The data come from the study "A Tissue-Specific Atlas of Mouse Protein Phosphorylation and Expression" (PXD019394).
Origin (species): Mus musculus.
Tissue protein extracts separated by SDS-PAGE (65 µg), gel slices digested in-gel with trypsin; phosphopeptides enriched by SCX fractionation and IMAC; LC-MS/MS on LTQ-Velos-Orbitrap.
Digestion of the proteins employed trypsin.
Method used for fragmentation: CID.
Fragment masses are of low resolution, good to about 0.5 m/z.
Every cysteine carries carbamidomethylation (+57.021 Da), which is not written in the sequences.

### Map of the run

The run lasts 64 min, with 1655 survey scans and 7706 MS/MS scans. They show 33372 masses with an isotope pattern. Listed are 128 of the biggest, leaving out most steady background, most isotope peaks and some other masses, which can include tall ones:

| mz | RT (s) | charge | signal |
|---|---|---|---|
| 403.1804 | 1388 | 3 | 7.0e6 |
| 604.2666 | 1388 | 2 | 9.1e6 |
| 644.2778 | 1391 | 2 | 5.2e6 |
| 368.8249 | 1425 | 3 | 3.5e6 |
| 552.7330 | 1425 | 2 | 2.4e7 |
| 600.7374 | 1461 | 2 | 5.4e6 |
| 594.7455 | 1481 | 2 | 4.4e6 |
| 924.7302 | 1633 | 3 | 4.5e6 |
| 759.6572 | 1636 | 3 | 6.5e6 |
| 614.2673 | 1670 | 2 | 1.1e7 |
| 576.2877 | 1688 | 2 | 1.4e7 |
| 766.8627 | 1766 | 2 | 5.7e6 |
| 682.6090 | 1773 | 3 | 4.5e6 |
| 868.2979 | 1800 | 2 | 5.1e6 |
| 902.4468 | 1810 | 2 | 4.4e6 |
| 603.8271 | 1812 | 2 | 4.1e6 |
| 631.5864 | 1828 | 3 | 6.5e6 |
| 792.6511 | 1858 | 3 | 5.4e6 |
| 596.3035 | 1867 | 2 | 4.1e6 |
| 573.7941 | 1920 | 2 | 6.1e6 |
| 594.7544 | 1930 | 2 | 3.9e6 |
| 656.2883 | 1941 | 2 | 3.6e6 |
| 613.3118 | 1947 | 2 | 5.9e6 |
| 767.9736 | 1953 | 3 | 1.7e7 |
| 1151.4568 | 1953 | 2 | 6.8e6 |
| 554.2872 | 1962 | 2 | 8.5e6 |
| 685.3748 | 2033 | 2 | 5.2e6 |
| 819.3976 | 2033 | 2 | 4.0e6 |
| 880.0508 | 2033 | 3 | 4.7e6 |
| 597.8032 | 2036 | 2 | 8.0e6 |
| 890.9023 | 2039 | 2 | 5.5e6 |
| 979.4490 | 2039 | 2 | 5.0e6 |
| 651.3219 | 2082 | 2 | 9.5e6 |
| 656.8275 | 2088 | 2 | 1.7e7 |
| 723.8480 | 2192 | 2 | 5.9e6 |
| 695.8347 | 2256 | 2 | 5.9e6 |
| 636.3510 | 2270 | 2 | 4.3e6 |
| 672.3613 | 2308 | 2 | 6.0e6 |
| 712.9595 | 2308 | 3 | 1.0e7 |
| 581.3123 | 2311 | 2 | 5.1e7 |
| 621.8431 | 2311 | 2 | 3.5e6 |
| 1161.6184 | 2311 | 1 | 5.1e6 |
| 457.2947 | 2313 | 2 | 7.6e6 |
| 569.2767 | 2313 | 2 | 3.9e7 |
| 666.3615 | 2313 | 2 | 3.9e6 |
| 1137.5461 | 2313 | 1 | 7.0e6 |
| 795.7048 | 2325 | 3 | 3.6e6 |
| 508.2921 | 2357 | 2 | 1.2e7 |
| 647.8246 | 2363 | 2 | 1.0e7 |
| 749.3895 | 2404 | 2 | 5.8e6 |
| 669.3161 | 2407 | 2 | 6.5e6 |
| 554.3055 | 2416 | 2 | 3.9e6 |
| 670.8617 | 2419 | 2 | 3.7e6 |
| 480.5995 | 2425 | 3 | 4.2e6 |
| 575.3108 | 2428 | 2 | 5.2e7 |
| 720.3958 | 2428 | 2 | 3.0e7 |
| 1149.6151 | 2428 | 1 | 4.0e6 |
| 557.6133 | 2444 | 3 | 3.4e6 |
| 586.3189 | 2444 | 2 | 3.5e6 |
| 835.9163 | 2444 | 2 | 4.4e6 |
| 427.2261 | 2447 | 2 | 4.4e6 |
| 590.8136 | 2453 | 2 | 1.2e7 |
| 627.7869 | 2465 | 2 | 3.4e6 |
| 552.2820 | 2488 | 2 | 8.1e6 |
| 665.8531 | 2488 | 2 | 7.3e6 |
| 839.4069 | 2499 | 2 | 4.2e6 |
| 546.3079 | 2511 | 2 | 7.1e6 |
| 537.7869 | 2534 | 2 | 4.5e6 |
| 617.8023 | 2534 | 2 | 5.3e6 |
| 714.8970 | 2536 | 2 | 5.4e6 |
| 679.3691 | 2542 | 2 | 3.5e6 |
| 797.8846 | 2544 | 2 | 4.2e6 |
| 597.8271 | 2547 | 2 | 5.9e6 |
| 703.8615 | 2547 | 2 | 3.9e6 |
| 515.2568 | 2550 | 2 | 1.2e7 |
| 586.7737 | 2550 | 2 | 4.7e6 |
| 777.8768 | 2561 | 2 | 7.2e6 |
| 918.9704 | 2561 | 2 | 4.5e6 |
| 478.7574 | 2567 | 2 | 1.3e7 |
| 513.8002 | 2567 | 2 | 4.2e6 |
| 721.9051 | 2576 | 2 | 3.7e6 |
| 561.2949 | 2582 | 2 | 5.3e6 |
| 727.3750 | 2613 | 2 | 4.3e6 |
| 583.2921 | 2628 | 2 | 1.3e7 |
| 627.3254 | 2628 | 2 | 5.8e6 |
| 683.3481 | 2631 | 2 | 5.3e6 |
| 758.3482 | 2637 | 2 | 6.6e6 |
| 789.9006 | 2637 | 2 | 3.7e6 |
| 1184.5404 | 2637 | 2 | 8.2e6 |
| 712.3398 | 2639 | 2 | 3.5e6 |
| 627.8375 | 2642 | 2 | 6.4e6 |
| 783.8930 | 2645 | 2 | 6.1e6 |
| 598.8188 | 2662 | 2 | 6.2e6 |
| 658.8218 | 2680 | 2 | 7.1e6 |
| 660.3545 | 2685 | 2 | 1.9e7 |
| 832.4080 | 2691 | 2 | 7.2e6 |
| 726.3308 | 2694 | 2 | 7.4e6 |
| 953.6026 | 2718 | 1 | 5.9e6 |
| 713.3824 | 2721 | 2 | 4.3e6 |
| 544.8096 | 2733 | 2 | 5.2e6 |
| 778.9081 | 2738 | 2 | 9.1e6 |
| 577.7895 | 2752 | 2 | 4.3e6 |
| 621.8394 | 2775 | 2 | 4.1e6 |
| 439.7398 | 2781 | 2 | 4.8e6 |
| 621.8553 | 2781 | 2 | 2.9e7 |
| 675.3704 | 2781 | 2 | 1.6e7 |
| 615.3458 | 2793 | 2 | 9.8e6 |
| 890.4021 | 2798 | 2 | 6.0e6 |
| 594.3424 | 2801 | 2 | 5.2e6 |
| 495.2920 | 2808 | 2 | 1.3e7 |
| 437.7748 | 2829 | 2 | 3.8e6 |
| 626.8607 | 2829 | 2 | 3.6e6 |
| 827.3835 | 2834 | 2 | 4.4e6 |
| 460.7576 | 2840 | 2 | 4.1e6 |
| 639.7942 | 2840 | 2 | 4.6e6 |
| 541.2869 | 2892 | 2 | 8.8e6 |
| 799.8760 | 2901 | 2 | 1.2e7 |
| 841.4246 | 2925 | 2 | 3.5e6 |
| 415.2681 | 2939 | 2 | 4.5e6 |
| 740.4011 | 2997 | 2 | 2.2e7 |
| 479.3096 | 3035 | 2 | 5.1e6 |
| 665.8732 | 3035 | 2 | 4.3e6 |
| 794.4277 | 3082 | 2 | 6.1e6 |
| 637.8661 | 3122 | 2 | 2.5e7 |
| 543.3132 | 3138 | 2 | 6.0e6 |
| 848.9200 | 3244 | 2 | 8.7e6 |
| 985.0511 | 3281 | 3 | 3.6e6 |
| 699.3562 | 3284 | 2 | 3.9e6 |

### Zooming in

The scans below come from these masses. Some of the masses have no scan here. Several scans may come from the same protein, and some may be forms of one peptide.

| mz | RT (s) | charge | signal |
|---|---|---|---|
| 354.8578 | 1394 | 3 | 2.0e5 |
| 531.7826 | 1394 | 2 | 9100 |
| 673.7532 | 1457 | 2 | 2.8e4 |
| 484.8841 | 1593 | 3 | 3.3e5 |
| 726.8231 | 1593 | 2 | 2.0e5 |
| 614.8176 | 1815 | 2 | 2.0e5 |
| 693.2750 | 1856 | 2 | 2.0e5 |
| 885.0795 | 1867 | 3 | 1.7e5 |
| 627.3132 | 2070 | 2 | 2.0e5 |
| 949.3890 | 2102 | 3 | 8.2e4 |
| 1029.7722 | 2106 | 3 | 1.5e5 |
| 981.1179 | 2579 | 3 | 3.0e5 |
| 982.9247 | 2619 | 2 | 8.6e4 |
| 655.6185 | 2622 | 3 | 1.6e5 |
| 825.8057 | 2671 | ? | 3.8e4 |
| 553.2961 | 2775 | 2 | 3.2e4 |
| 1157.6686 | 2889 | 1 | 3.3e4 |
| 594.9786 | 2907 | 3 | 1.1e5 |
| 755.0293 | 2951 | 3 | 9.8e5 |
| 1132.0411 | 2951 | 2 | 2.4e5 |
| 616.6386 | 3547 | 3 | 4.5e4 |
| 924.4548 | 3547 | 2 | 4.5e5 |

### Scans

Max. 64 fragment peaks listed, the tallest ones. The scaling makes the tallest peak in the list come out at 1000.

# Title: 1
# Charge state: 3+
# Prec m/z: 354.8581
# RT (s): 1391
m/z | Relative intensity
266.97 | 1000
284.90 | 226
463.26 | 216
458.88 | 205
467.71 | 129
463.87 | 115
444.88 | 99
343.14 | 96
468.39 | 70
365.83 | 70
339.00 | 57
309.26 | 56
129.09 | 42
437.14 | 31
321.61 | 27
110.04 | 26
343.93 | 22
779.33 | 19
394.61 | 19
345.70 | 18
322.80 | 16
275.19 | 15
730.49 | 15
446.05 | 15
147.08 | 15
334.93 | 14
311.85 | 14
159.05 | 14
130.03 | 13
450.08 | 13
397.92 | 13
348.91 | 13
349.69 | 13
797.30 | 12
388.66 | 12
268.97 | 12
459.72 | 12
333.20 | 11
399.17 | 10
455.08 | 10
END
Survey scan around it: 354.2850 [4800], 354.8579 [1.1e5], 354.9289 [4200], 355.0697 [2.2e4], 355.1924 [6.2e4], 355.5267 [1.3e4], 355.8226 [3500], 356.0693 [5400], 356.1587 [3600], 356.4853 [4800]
Ranking: {"HHRGEIWK": 0.99}
Source protein: TBC1 domain family member 1 (Tbc1d1, Q60949)
Ion assignments:
y1-H2O 129.09
b6++ 365.83
b7++ 458.88
y7++ 463.26

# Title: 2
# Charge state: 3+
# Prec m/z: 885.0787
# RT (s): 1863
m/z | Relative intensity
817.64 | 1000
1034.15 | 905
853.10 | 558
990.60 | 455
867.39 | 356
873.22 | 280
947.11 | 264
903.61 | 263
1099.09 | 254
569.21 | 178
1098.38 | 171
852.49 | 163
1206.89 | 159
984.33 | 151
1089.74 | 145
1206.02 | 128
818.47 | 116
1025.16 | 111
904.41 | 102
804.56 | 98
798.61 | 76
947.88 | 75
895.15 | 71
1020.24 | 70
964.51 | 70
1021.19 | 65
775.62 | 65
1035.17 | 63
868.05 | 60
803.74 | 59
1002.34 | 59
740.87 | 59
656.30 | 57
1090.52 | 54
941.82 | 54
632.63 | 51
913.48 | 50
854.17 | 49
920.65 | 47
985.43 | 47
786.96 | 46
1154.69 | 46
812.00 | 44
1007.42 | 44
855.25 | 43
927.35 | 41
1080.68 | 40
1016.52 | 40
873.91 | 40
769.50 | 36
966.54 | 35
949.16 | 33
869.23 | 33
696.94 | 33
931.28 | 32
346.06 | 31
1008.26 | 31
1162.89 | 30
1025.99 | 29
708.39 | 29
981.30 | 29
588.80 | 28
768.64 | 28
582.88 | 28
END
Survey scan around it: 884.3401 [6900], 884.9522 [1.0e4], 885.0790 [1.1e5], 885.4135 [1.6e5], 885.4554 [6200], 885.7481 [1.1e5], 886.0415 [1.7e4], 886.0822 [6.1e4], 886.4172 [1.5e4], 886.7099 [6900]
Ranking: {"ELSQESSSTAPGSEVTVKQEPAS(+79.97)PK": 0.95}
Source protein: Nuclear receptor coactivator 2 (Ncoa2, Q61026)
Ion assignments:
b5-H2O or y16+++ 569.21
b6-H2O 656.30
y12++ 696.94
y6 708.39
y15++ 817.64
precursor-H3PO4+++ 852.49
y17++ 903.61
y18++ 947.11
y19++ 990.60
y20-H2O++ 1025.16
y20++ 1034.15
y21-H2O++ 1089.74
y21++ 1098.38
y23++ or b23++ 1206.02

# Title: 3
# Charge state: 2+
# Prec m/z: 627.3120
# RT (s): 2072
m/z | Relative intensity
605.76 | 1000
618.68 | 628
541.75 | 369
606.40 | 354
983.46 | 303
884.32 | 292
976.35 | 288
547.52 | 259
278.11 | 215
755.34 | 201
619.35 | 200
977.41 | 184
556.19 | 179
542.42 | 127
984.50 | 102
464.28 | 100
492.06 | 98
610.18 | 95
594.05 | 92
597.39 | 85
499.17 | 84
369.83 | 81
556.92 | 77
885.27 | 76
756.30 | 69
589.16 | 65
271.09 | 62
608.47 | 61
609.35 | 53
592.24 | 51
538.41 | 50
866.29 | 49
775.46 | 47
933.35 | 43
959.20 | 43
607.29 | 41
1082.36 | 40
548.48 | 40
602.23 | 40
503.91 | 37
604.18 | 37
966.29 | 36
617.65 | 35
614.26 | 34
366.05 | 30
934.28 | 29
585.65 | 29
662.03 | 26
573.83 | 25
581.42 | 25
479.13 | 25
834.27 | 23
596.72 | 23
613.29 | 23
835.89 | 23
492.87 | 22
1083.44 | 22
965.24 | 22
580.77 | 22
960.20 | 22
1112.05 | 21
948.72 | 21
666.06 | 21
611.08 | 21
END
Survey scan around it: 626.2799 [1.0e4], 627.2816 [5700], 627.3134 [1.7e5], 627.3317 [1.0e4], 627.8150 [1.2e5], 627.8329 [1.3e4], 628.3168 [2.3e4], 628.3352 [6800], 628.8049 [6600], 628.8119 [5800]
Ranking: {"(+43.01)-VQVEYKGEMK": 0.90}
Source protein: Heat shock-related 70 kDa protein 2 (Hspa2, P17156)
Ion assignments:
b2 271.09
y2 278.11
y4 464.28
y8++ 492.06
b4 499.17
y9++ 556.19
y5 592.24
precursor-H2O++ 618.68
y6 755.34
y6 M+1 756.30
y7-H2O 866.29
y7 884.32
y7 M+1 885.27
b8 976.35
b8 M+1 977.41
y8 983.46
y8 M+1 984.50

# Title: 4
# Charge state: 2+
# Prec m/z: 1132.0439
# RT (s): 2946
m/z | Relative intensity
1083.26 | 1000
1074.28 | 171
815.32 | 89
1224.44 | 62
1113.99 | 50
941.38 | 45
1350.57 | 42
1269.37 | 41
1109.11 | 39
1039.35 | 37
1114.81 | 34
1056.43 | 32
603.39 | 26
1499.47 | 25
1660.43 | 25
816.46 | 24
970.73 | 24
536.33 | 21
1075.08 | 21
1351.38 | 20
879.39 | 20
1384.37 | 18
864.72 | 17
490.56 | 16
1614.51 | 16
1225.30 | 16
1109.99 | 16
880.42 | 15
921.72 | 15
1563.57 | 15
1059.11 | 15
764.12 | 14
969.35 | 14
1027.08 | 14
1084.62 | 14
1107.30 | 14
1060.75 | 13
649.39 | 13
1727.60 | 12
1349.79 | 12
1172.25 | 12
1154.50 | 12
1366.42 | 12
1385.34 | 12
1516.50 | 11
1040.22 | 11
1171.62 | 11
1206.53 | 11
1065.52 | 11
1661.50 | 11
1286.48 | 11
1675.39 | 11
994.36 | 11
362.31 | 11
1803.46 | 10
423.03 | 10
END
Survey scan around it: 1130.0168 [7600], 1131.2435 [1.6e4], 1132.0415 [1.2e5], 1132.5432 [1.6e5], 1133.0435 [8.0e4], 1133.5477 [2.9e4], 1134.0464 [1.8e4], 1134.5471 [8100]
Ranking: {"LPLIVIDDDDDGS(+79.97)PDLKNTK": 0.99}
Source protein: Germ cell nuclear acidic protein (Gcna, A0A1D9BZF0)
Ion assignments:
b5 536.33
y5 603.39
y7 815.32
y7 M+1 816.46
y9-H3PO4 941.38
y9 1039.35
y9 M+1 1040.22
y10-H3PO4 1056.43
precursor-H3PO4++ 1083.26
b11 1224.44
b11 M+1 1225.30
y11 1269.37
y12-H3PO4 1286.48
b13-H3PO4 1350.57
b13-H3PO4 M+1 1351.38
y13 1499.47
y14-H3PO4 1516.50
b15 1660.43
b15 M+1 1661.50

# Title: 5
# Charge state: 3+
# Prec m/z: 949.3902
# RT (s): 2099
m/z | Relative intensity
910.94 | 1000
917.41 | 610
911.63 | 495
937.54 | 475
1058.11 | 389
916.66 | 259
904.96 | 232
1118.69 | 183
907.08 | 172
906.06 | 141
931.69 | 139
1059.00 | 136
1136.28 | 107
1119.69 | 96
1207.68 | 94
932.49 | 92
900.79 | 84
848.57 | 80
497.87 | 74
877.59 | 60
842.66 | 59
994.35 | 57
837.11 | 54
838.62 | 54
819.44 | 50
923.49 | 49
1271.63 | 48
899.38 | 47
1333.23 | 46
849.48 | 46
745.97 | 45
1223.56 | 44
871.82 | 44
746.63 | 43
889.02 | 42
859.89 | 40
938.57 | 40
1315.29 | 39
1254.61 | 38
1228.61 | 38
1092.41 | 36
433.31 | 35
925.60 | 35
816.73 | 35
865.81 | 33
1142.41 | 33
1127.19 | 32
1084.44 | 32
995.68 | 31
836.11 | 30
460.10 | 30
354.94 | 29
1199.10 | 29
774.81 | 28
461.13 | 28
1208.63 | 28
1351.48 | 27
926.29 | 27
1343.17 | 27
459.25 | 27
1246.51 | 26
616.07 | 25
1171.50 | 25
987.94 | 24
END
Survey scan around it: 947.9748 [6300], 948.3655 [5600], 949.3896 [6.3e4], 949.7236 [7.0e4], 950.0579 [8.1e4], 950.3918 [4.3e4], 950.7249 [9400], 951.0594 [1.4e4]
Ranking: {"(+42.01)-SSSSSSS(+79.97)PKEETYEEDREFESQAK": 0.75, "(+42.01)-SSSSSS(+79.97)SPKEETYEEDREFESQAK": 0.05}
The fragments leave the site open.
Source protein: Heterogeneous nuclear ribonucleoprotein L-like (Hnrnpll, Q921F4), if the peptide is right
Ion assignments for the leading candidate:
y4 433.31
b5-H2O 460.10
y21+++ 848.57
precursor-H3PO4+++ 916.66
y8 994.35
y17++ 1058.11
y19-H3PO4++ 1136.28
b20++ 1207.68
y20++ 1228.61

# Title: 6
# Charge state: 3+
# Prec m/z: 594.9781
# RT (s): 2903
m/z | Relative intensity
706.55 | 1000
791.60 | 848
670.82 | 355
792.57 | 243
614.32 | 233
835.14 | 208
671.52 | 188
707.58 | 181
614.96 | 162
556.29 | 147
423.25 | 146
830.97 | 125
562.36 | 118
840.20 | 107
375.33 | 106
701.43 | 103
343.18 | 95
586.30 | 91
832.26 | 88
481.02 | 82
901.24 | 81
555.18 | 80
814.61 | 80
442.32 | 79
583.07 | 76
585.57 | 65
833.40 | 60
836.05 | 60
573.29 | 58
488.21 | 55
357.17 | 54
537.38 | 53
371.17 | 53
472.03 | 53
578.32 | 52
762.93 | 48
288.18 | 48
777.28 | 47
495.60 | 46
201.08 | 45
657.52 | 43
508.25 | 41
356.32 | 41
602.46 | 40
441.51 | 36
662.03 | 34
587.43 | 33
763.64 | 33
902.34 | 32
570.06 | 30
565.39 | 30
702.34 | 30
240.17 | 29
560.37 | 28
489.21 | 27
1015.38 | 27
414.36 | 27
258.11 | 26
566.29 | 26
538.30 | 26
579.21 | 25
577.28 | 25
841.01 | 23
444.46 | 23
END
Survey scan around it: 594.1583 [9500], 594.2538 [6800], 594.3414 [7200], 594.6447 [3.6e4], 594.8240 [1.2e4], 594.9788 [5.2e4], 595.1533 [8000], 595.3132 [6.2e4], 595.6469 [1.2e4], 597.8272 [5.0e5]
Ranking: {"LSGLALPDYTRLS(+79.97)PAK via the M+1 peak": 0.60, "LSGLALPDY(+79.97)TRLSPAK via the M+1 peak": 0.40}
The fragments leave the site open.
Source protein: Histone-lysine N-methyltransferase, H3 lysine-79 specific (Dot1l, H9LAN6)
Ion assignments for the leading candidate:
b3-H2O 240.17
b3 258.11
a4 343.18
b4 371.17
b8-H2O++ 375.33
b5 442.32
b6-H2O 537.38
b6-H2O M+1 538.30
b6 555.18
precursor-H3PO4+++ 562.36
y10-H3PO4++ 565.39
y5-H2O 577.28
y10++ 614.32
y12-H3PO4++ 657.52
y11++ 670.82
y12++ 706.55
y13++ 762.93
y14++ 791.60
y15++ 835.14
y8 1015.38

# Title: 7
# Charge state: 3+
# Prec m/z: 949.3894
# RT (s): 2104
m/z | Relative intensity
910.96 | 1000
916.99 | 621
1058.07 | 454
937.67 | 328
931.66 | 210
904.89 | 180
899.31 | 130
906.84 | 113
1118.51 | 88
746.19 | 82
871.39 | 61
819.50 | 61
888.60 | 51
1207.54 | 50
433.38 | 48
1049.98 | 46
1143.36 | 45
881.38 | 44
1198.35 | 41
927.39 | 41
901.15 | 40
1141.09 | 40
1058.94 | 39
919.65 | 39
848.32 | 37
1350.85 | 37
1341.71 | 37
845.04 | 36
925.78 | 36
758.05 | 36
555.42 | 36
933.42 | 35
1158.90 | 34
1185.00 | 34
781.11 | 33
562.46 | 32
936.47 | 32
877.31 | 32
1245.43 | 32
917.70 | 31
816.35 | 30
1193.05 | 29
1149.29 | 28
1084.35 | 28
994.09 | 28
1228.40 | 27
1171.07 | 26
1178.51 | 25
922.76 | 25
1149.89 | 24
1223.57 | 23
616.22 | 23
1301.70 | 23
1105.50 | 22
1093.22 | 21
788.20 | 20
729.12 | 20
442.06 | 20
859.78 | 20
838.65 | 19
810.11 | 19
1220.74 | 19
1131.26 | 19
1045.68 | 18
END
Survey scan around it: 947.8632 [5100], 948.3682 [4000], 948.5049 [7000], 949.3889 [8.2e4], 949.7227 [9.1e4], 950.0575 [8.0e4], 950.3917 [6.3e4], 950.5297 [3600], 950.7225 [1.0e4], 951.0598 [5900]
Ranking: {"(+42.01)-SSSSSSS(+79.97)PKEETYEEDREFESQAK": 0.75, "(+42.01)-SSSSSS(+79.97)SPKEETYEEDREFESQAK": 0.10}
The fragments leave the site open.
Source protein: Heterogeneous nuclear ribonucleoprotein L-like (Hnrnpll, Q921F4)
Ion assignments for the leading candidate:
y4 433.38
y5 562.46
y13++ 816.35
y23+++ 906.84
precursor-H3PO4+++ 916.99
y17++ 1058.07
y19++ 1185.00
b20++ 1207.54
b23-H3PO4++ 1301.70

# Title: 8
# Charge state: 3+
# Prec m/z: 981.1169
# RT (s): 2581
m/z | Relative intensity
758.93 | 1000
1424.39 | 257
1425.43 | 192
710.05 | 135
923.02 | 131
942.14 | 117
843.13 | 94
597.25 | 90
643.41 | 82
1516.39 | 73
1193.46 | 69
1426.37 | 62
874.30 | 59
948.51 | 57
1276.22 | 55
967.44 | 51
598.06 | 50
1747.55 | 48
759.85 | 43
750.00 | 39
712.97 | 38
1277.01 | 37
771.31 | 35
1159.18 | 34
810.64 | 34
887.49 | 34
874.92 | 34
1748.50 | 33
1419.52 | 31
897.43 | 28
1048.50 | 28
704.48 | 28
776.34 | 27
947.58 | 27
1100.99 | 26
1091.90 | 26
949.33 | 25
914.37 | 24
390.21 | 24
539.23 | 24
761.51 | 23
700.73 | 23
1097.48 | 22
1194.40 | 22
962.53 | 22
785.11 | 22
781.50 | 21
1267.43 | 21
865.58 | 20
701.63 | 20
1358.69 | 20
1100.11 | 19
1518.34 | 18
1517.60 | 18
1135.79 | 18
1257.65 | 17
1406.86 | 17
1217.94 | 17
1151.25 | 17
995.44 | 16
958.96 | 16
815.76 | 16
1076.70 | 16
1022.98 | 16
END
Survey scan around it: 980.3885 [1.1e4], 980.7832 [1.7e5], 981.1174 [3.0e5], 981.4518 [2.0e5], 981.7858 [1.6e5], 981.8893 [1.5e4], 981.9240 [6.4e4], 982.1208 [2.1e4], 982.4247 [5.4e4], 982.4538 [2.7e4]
Ranking: {"ANTLSHFPVECPAPPEPAQSS(+79.97)PGVSQR via the M+1 peak": 0.75, "ANTLSHFPVECPAPPEPAQS(+79.97)SPGVSQR via the M+1 peak": 0.10, "AN(+0.98)TLSHFPVECPAPPEPAQSS(+79.97)PGVSQR": 0.05}
Source protein: TBC1 domain family member 1 (Tbc1d1, Q60949)
Ion assignments for the leading candidate:
y3 390.21
y11++ 597.25
y6 643.41
y14-H3PO4++ or y13++ 710.05
b13++ 712.97
y14++ 758.93
b14++ 761.51
b7 771.31
y16++ 843.13
y8 897.43
y17++ or b17++ 923.02
b9 967.44
b21-H3PO4++ 1100.99
y21++ 1159.18
y11 1193.46
y11 M+1 1194.40
b24++ 1276.22
y13 1419.52
b13 1424.39
b13 M+1 1425.43
b16 1747.55
b16 M+1 1748.50

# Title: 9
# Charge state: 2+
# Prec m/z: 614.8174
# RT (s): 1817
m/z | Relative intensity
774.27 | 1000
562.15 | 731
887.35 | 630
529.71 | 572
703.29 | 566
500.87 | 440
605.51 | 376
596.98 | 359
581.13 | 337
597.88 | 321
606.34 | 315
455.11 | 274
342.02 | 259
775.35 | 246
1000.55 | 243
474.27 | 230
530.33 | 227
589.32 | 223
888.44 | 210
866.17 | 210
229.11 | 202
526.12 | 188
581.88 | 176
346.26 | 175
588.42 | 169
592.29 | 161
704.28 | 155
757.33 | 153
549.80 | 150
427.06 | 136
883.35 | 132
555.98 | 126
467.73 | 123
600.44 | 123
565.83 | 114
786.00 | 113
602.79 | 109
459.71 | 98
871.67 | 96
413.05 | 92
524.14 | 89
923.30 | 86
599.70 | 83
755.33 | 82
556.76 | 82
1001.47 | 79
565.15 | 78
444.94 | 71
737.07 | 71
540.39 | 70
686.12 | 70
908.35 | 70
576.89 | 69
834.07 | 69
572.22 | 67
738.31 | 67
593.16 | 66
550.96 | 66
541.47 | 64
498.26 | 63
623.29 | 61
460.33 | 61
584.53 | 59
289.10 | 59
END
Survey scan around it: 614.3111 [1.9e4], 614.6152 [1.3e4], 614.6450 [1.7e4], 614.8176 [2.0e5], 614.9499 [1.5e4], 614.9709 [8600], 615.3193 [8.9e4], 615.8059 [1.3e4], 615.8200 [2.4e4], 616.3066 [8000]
Ranking: {"VEIIANDQGNR": 0.99}
Source protein: Heat shock-related 70 kDa protein 2 (Hspa2, P17156) (or a close relative)
Ion assignments:
b2 229.11
y2 289.10
b3 342.02
y3 346.26
b4 455.11
y4 474.27
a5 498.26
y9++ 500.87
b5 526.12
y5-NH3 572.22
y5 589.32
precursor-H2O++ 605.51
b6-NH3 623.29
y6-NH3 686.12
y6 703.29
y6 M+1 704.28
b7 755.33
y7-NH3 757.33
y7 774.27
y7 M+1 775.35
b8 883.35
y8 887.35
y8 M+1 888.44
y9 1000.55
y9 M+1 1001.47

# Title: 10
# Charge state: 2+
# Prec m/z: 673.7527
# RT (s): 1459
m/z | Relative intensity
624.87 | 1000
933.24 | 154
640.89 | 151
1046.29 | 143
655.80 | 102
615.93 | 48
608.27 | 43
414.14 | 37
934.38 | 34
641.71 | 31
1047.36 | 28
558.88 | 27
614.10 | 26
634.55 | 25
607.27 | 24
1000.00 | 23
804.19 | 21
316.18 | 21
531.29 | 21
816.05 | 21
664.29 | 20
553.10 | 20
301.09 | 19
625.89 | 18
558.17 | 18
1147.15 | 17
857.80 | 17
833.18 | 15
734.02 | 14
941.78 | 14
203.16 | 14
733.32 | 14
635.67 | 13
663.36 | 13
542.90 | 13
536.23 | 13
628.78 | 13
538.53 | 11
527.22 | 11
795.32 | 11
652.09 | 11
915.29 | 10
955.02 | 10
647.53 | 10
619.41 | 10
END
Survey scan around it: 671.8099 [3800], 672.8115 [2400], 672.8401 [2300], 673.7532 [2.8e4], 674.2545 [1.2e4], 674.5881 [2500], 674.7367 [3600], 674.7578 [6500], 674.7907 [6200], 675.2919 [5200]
Ranking: {"AKSEDSDAELS(+79.97)D": 0.99}
Source protein: Zinc finger MYM-type protein 4 (Zmym4, A2A791)
Ion assignments:
y3-H3PO4 316.18
y3 414.14
b5 531.29
b11++ 607.27
y5 614.10
precursor-H3PO4++ 624.87
b8 804.19
y7 816.05
y8-H3PO4 833.18
b9 933.24
b9 M+1 934.38
b10 1046.29
b10 M+1 1047.36

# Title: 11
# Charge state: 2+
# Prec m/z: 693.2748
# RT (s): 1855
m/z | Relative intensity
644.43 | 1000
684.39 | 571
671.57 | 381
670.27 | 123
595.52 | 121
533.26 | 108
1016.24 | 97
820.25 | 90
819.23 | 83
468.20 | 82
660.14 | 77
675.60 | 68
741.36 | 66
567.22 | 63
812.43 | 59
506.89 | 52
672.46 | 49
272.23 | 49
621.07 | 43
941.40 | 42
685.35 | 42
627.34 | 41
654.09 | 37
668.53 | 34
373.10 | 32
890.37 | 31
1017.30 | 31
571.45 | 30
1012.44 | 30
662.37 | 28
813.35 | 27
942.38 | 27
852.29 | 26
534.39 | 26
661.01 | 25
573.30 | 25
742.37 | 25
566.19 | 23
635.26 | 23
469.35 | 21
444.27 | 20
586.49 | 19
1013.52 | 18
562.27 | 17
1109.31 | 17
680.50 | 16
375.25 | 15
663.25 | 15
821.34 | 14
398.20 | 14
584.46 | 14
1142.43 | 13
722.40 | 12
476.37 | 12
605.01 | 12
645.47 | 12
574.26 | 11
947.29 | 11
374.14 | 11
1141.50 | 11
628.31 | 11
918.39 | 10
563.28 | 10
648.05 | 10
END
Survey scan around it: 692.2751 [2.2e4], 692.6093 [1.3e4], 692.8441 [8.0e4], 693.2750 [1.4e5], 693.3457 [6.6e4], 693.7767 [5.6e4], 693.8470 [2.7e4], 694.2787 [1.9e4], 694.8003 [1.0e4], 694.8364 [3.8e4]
Ranking: {"(-17.03)-QRMS(+79.97)PGVAGS(+79.97)PR": 0.99}
Source protein: Nuclear receptor coactivator 2 (Ncoa2, Q61026)
Ion assignments:
y2 272.23
y4-H3PO4 398.20
b4-H3PO4 468.20
b4 566.19
y5 567.22
a5 635.26
precursor-H3PO4++ 644.43
precursor-H2O++ 684.39
y8-H3PO4 722.40
b7 819.23
y8 820.25
y8 M+1 821.34
b8 890.37
b10-H3PO4 1016.24
b10-H3PO4 M+1 1017.30

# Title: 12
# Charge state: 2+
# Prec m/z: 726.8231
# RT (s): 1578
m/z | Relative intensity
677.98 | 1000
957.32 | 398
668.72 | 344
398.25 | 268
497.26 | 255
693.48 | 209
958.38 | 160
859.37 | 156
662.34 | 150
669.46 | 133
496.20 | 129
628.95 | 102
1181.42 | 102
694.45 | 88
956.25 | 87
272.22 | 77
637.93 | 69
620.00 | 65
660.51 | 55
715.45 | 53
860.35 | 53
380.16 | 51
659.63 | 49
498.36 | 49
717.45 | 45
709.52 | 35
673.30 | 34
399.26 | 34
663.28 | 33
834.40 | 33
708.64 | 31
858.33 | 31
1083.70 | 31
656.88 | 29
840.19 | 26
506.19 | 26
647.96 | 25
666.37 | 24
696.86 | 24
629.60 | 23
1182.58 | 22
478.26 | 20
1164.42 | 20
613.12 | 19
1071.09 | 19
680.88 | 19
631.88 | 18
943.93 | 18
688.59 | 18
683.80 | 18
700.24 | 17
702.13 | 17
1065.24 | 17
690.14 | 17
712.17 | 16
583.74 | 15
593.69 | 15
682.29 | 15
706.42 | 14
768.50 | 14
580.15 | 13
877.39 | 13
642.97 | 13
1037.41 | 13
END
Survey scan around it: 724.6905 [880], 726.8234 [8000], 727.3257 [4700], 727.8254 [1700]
Ranking: {"ARST(+79.97)PS(+79.97)PVPQPR": 0.70, "ARS(+79.97)TPS(+79.97)PVPQPR": 0.25}
The fragments leave the site open.
Source protein: Histone-lysine N-methyltransferase, H3 lysine-79 specific (Dot1l, H9LAN6)
Ion assignments for the leading candidate:
y2 272.22
b7-H3PO4++ 380.16
b4-H3PO4 398.25
b4-H3PO4 M+1 399.26
b4 496.20
y4 497.26
y4 M+1 498.36
b6-H3PO4 662.34
b6-H3PO4 M+1 663.28
precursor-H3PO4++ 677.98
y6 693.48
y6 M+1 694.45
b7-NH3 840.19
b8-H3PO4 858.33
y8-H3PO4 859.37
b8 956.25
y8 957.32
y8 M+1 958.38
b10-H3PO4 1083.70
b10 1181.42
b10 M+1 1182.58

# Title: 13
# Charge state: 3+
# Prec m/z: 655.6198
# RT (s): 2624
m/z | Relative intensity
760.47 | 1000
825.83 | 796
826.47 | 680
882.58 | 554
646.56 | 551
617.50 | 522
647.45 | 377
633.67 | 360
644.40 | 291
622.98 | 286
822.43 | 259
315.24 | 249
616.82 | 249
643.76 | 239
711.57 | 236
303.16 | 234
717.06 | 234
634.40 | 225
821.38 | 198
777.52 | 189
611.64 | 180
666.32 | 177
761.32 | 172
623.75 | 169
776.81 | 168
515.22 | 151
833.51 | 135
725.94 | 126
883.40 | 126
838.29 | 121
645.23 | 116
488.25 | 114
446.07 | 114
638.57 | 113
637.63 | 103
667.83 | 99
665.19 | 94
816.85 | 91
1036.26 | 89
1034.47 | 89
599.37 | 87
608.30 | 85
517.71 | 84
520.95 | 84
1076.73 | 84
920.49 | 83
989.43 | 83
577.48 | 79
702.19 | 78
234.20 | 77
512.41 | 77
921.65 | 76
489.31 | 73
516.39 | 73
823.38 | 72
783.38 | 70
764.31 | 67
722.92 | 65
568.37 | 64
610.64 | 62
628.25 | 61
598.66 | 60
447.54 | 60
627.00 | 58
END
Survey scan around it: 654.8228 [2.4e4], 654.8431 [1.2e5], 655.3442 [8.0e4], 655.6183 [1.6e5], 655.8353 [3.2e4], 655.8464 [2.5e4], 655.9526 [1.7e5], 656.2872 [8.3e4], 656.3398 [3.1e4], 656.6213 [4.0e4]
Ranking: {"NSLMSLS(+79.97)EEHLEPDQR": 0.99}
Source protein: A-kinase anchor protein 13 (Akap13, E9Q394)
Ion assignments:
y2 303.16
b3 315.24
y8++ 512.41
y4 or b5-H2O 515.22
b6-H2O 628.25
y5 644.40
y5 M+1 645.23
b6 646.56
y12-H3PO4++ 711.57
y11++ or b12-H2O++ 717.06
y12++ 760.47
y13++ 825.83
y14-H3PO4++ 833.51
y14++ 882.58

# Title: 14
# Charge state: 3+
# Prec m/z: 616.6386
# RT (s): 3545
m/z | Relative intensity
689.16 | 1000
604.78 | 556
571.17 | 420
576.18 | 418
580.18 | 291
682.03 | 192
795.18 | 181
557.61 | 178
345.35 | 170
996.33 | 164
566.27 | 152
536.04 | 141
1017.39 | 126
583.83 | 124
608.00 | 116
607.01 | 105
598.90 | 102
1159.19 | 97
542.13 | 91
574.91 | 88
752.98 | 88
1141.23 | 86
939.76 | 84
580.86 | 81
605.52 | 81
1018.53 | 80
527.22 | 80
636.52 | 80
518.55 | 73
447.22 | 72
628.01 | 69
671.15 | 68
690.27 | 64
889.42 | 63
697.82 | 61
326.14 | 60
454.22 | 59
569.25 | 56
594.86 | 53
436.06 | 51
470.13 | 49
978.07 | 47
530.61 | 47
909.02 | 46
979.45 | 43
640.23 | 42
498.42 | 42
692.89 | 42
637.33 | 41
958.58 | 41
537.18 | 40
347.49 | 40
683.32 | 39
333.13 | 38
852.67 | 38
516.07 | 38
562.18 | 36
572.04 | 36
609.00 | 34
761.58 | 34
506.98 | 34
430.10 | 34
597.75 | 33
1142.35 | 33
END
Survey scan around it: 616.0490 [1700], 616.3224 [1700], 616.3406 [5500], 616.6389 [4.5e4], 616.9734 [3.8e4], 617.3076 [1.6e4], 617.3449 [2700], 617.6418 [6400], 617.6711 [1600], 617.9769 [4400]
Ranking: {"(-17.03)-QLTQDLLNSYIENEGK": 0.99}
Source protein: Heat shock 70 kDa protein 4L (Hspa4l, P48722)
Ion assignments:
b3 326.14
y3 333.13
y6++ 345.35
y4-NH3 430.10
b4-H2O 436.06
b4 454.22
y8++ 470.13
y9++ 527.22
b5 569.25
b10-H2O++ 571.17
y5 576.18
b10++ 580.18
y10++ 583.83
b11++ 636.52
y11++ 640.23
y6-H2O 671.15
b6 682.03
y6 689.16
y6 M+1 690.27
y12++ 697.82
b7 795.18
b9 996.33

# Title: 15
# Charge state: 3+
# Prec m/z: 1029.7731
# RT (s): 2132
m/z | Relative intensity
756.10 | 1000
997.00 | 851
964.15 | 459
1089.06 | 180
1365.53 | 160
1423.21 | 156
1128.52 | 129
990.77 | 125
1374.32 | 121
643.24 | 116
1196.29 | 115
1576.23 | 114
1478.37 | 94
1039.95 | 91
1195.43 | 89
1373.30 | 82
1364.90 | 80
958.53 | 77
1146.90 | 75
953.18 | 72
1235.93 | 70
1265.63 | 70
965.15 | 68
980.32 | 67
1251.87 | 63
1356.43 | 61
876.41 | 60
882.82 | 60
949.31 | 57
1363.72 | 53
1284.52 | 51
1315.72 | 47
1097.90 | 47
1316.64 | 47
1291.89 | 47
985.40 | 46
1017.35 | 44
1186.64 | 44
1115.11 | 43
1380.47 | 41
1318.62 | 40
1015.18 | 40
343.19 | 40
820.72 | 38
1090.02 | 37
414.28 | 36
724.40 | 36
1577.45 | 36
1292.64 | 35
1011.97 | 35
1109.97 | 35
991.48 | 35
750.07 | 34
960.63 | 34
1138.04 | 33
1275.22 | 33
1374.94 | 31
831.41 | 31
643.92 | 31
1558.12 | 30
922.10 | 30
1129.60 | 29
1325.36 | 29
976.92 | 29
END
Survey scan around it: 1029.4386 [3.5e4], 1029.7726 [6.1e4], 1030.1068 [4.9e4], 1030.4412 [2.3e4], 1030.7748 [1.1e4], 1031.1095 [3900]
Ranking: no confident match

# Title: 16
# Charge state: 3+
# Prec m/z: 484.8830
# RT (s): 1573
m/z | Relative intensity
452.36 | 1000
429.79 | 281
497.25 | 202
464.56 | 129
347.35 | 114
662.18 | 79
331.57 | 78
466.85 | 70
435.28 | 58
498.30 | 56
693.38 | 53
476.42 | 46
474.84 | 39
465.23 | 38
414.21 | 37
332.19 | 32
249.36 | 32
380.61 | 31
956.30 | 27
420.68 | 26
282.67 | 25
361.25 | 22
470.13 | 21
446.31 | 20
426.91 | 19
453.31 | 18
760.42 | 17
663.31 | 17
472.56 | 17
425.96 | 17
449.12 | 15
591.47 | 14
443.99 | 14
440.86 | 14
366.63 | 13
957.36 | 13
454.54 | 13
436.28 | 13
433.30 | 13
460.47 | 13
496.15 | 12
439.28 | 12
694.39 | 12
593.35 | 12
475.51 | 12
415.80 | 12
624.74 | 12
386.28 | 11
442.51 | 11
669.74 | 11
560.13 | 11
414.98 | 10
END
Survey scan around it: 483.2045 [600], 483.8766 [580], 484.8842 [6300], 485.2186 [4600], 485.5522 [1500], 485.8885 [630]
Ranking: {"ARS(+79.97)T(+79.97)PSPVPQPR": 0.40, "ARST(+79.97)PS(+79.97)PVPQPR": 0.20, "ARS(+79.97)TPS(+79.97)PVPQPR": 0.15}
The fragments leave the site open.
Source protein: Histone-lysine N-methyltransferase, H3 lysine-79 specific (Dot1l, H9LAN6), if the peptide is right
Ion assignments for the leading candidate:
y4++ 249.36
b6-H3PO4++ 331.57
y6++ 347.35
precursor-H3PO4+++ 452.36
y4 497.25
y4 M+1 498.30
b6-H3PO4 662.18
b6-H3PO4 M+1 663.31
y6 693.38
y6 M+1 694.39
b8 956.30
b8 M+1 957.36

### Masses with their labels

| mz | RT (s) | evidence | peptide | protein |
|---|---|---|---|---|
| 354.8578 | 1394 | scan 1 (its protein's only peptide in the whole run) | HHRGEIWK | Tbc1d1 (rests on one peptide) |
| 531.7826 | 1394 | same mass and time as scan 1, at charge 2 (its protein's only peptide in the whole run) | HHRGEIWK | Tbc1d1 (rests on one peptide) |
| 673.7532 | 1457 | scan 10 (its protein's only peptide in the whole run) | AKSEDSDAELS(+79.97)D | Zmym4 (rests on one peptide) |
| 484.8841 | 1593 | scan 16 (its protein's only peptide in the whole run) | ARS(+79.97)T(+79.97)PSPVPQPR (only a guess) | Dot1l, if the peptide is right (rests on one peptide) |
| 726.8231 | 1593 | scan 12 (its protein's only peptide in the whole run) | ARST(+79.97)PS(+79.97)PVPQPR (site uncertain) | Dot1l (rests on one peptide) |
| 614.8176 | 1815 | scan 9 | VEIIANDQGNR | Hspa2 (or a close relative) |
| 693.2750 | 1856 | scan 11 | (-17.03)-QRMS(+79.97)PGVAGS(+79.97)PR | Ncoa2 |
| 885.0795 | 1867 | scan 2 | ELSQESSSTAPGSEVTVKQEPAS(+79.97)PK | Ncoa2 |
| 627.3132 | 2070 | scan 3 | (+43.01)-VQVEYKGEMK | Hspa2 |
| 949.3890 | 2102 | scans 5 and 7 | (+42.01)-SSSSSSS(+79.97)PKEETYEEDREFESQAK (site uncertain) | Hnrnpll |
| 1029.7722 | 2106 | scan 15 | unassigned | - |
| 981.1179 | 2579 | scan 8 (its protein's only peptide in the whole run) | ANTLSHFPVECPAPPEPAQSS(+79.97)PGVSQR via the M+1 peak (modification uncertain) | Tbc1d1 (rests on one peptide) |
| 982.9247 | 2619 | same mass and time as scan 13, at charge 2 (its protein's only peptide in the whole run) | NSLMSLS(+79.97)EEHLEPDQR | Akap13 (rests on one peptide) |
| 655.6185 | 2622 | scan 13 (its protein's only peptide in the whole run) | NSLMSLS(+79.97)EEHLEPDQR | Akap13 (rests on one peptide) |
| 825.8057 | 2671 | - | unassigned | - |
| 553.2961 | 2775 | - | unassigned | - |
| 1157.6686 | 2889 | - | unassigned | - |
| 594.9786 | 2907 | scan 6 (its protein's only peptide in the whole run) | LSGLALPDYTRLS(+79.97)PAK via the M+1 peak (site uncertain) | Dot1l (rests on one peptide) |
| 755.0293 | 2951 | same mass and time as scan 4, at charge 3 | LPLIVIDDDDDGS(+79.97)PDLKNTK | Gcna |
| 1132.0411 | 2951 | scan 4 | LPLIVIDDDDDGS(+79.97)PDLKNTK | Gcna |
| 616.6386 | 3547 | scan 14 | (-17.03)-QLTQDLLNSYIENEGK | Hspa4l |
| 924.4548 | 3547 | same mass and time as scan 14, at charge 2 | (-17.03)-QLTQDLLNSYIENEGK | Hspa4l |

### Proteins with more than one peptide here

- Scans 1 and 8: 2 peptides of TBC1 domain family member 1 (Tbc1d1, Q60949). These scans cover residues 588-614 and 891-898 of its 1255 residues.
- Scans 2 and 11: 2 peptides of Nuclear receptor coactivator 2 (Ncoa2, Q61026). These scans cover residues 490-501 and 714-738 of its 1462 residues.
- Scans 3 and 9: 2 peptides of Heat shock-related 70 kDa protein 2 (Hspa2, P17156). These scans cover residues 27-37 and 104-113 of its 633 residues. 1 of the peptides could also come from a close relative.
- Scans 6 and 12: 2 peptides of Histone-lysine N-methyltransferase, H3 lysine-79 specific (Dot1l, H9LAN6). These scans cover residues 761-776 and 895-906 of its 1736 residues. Scan 16 may belong here too.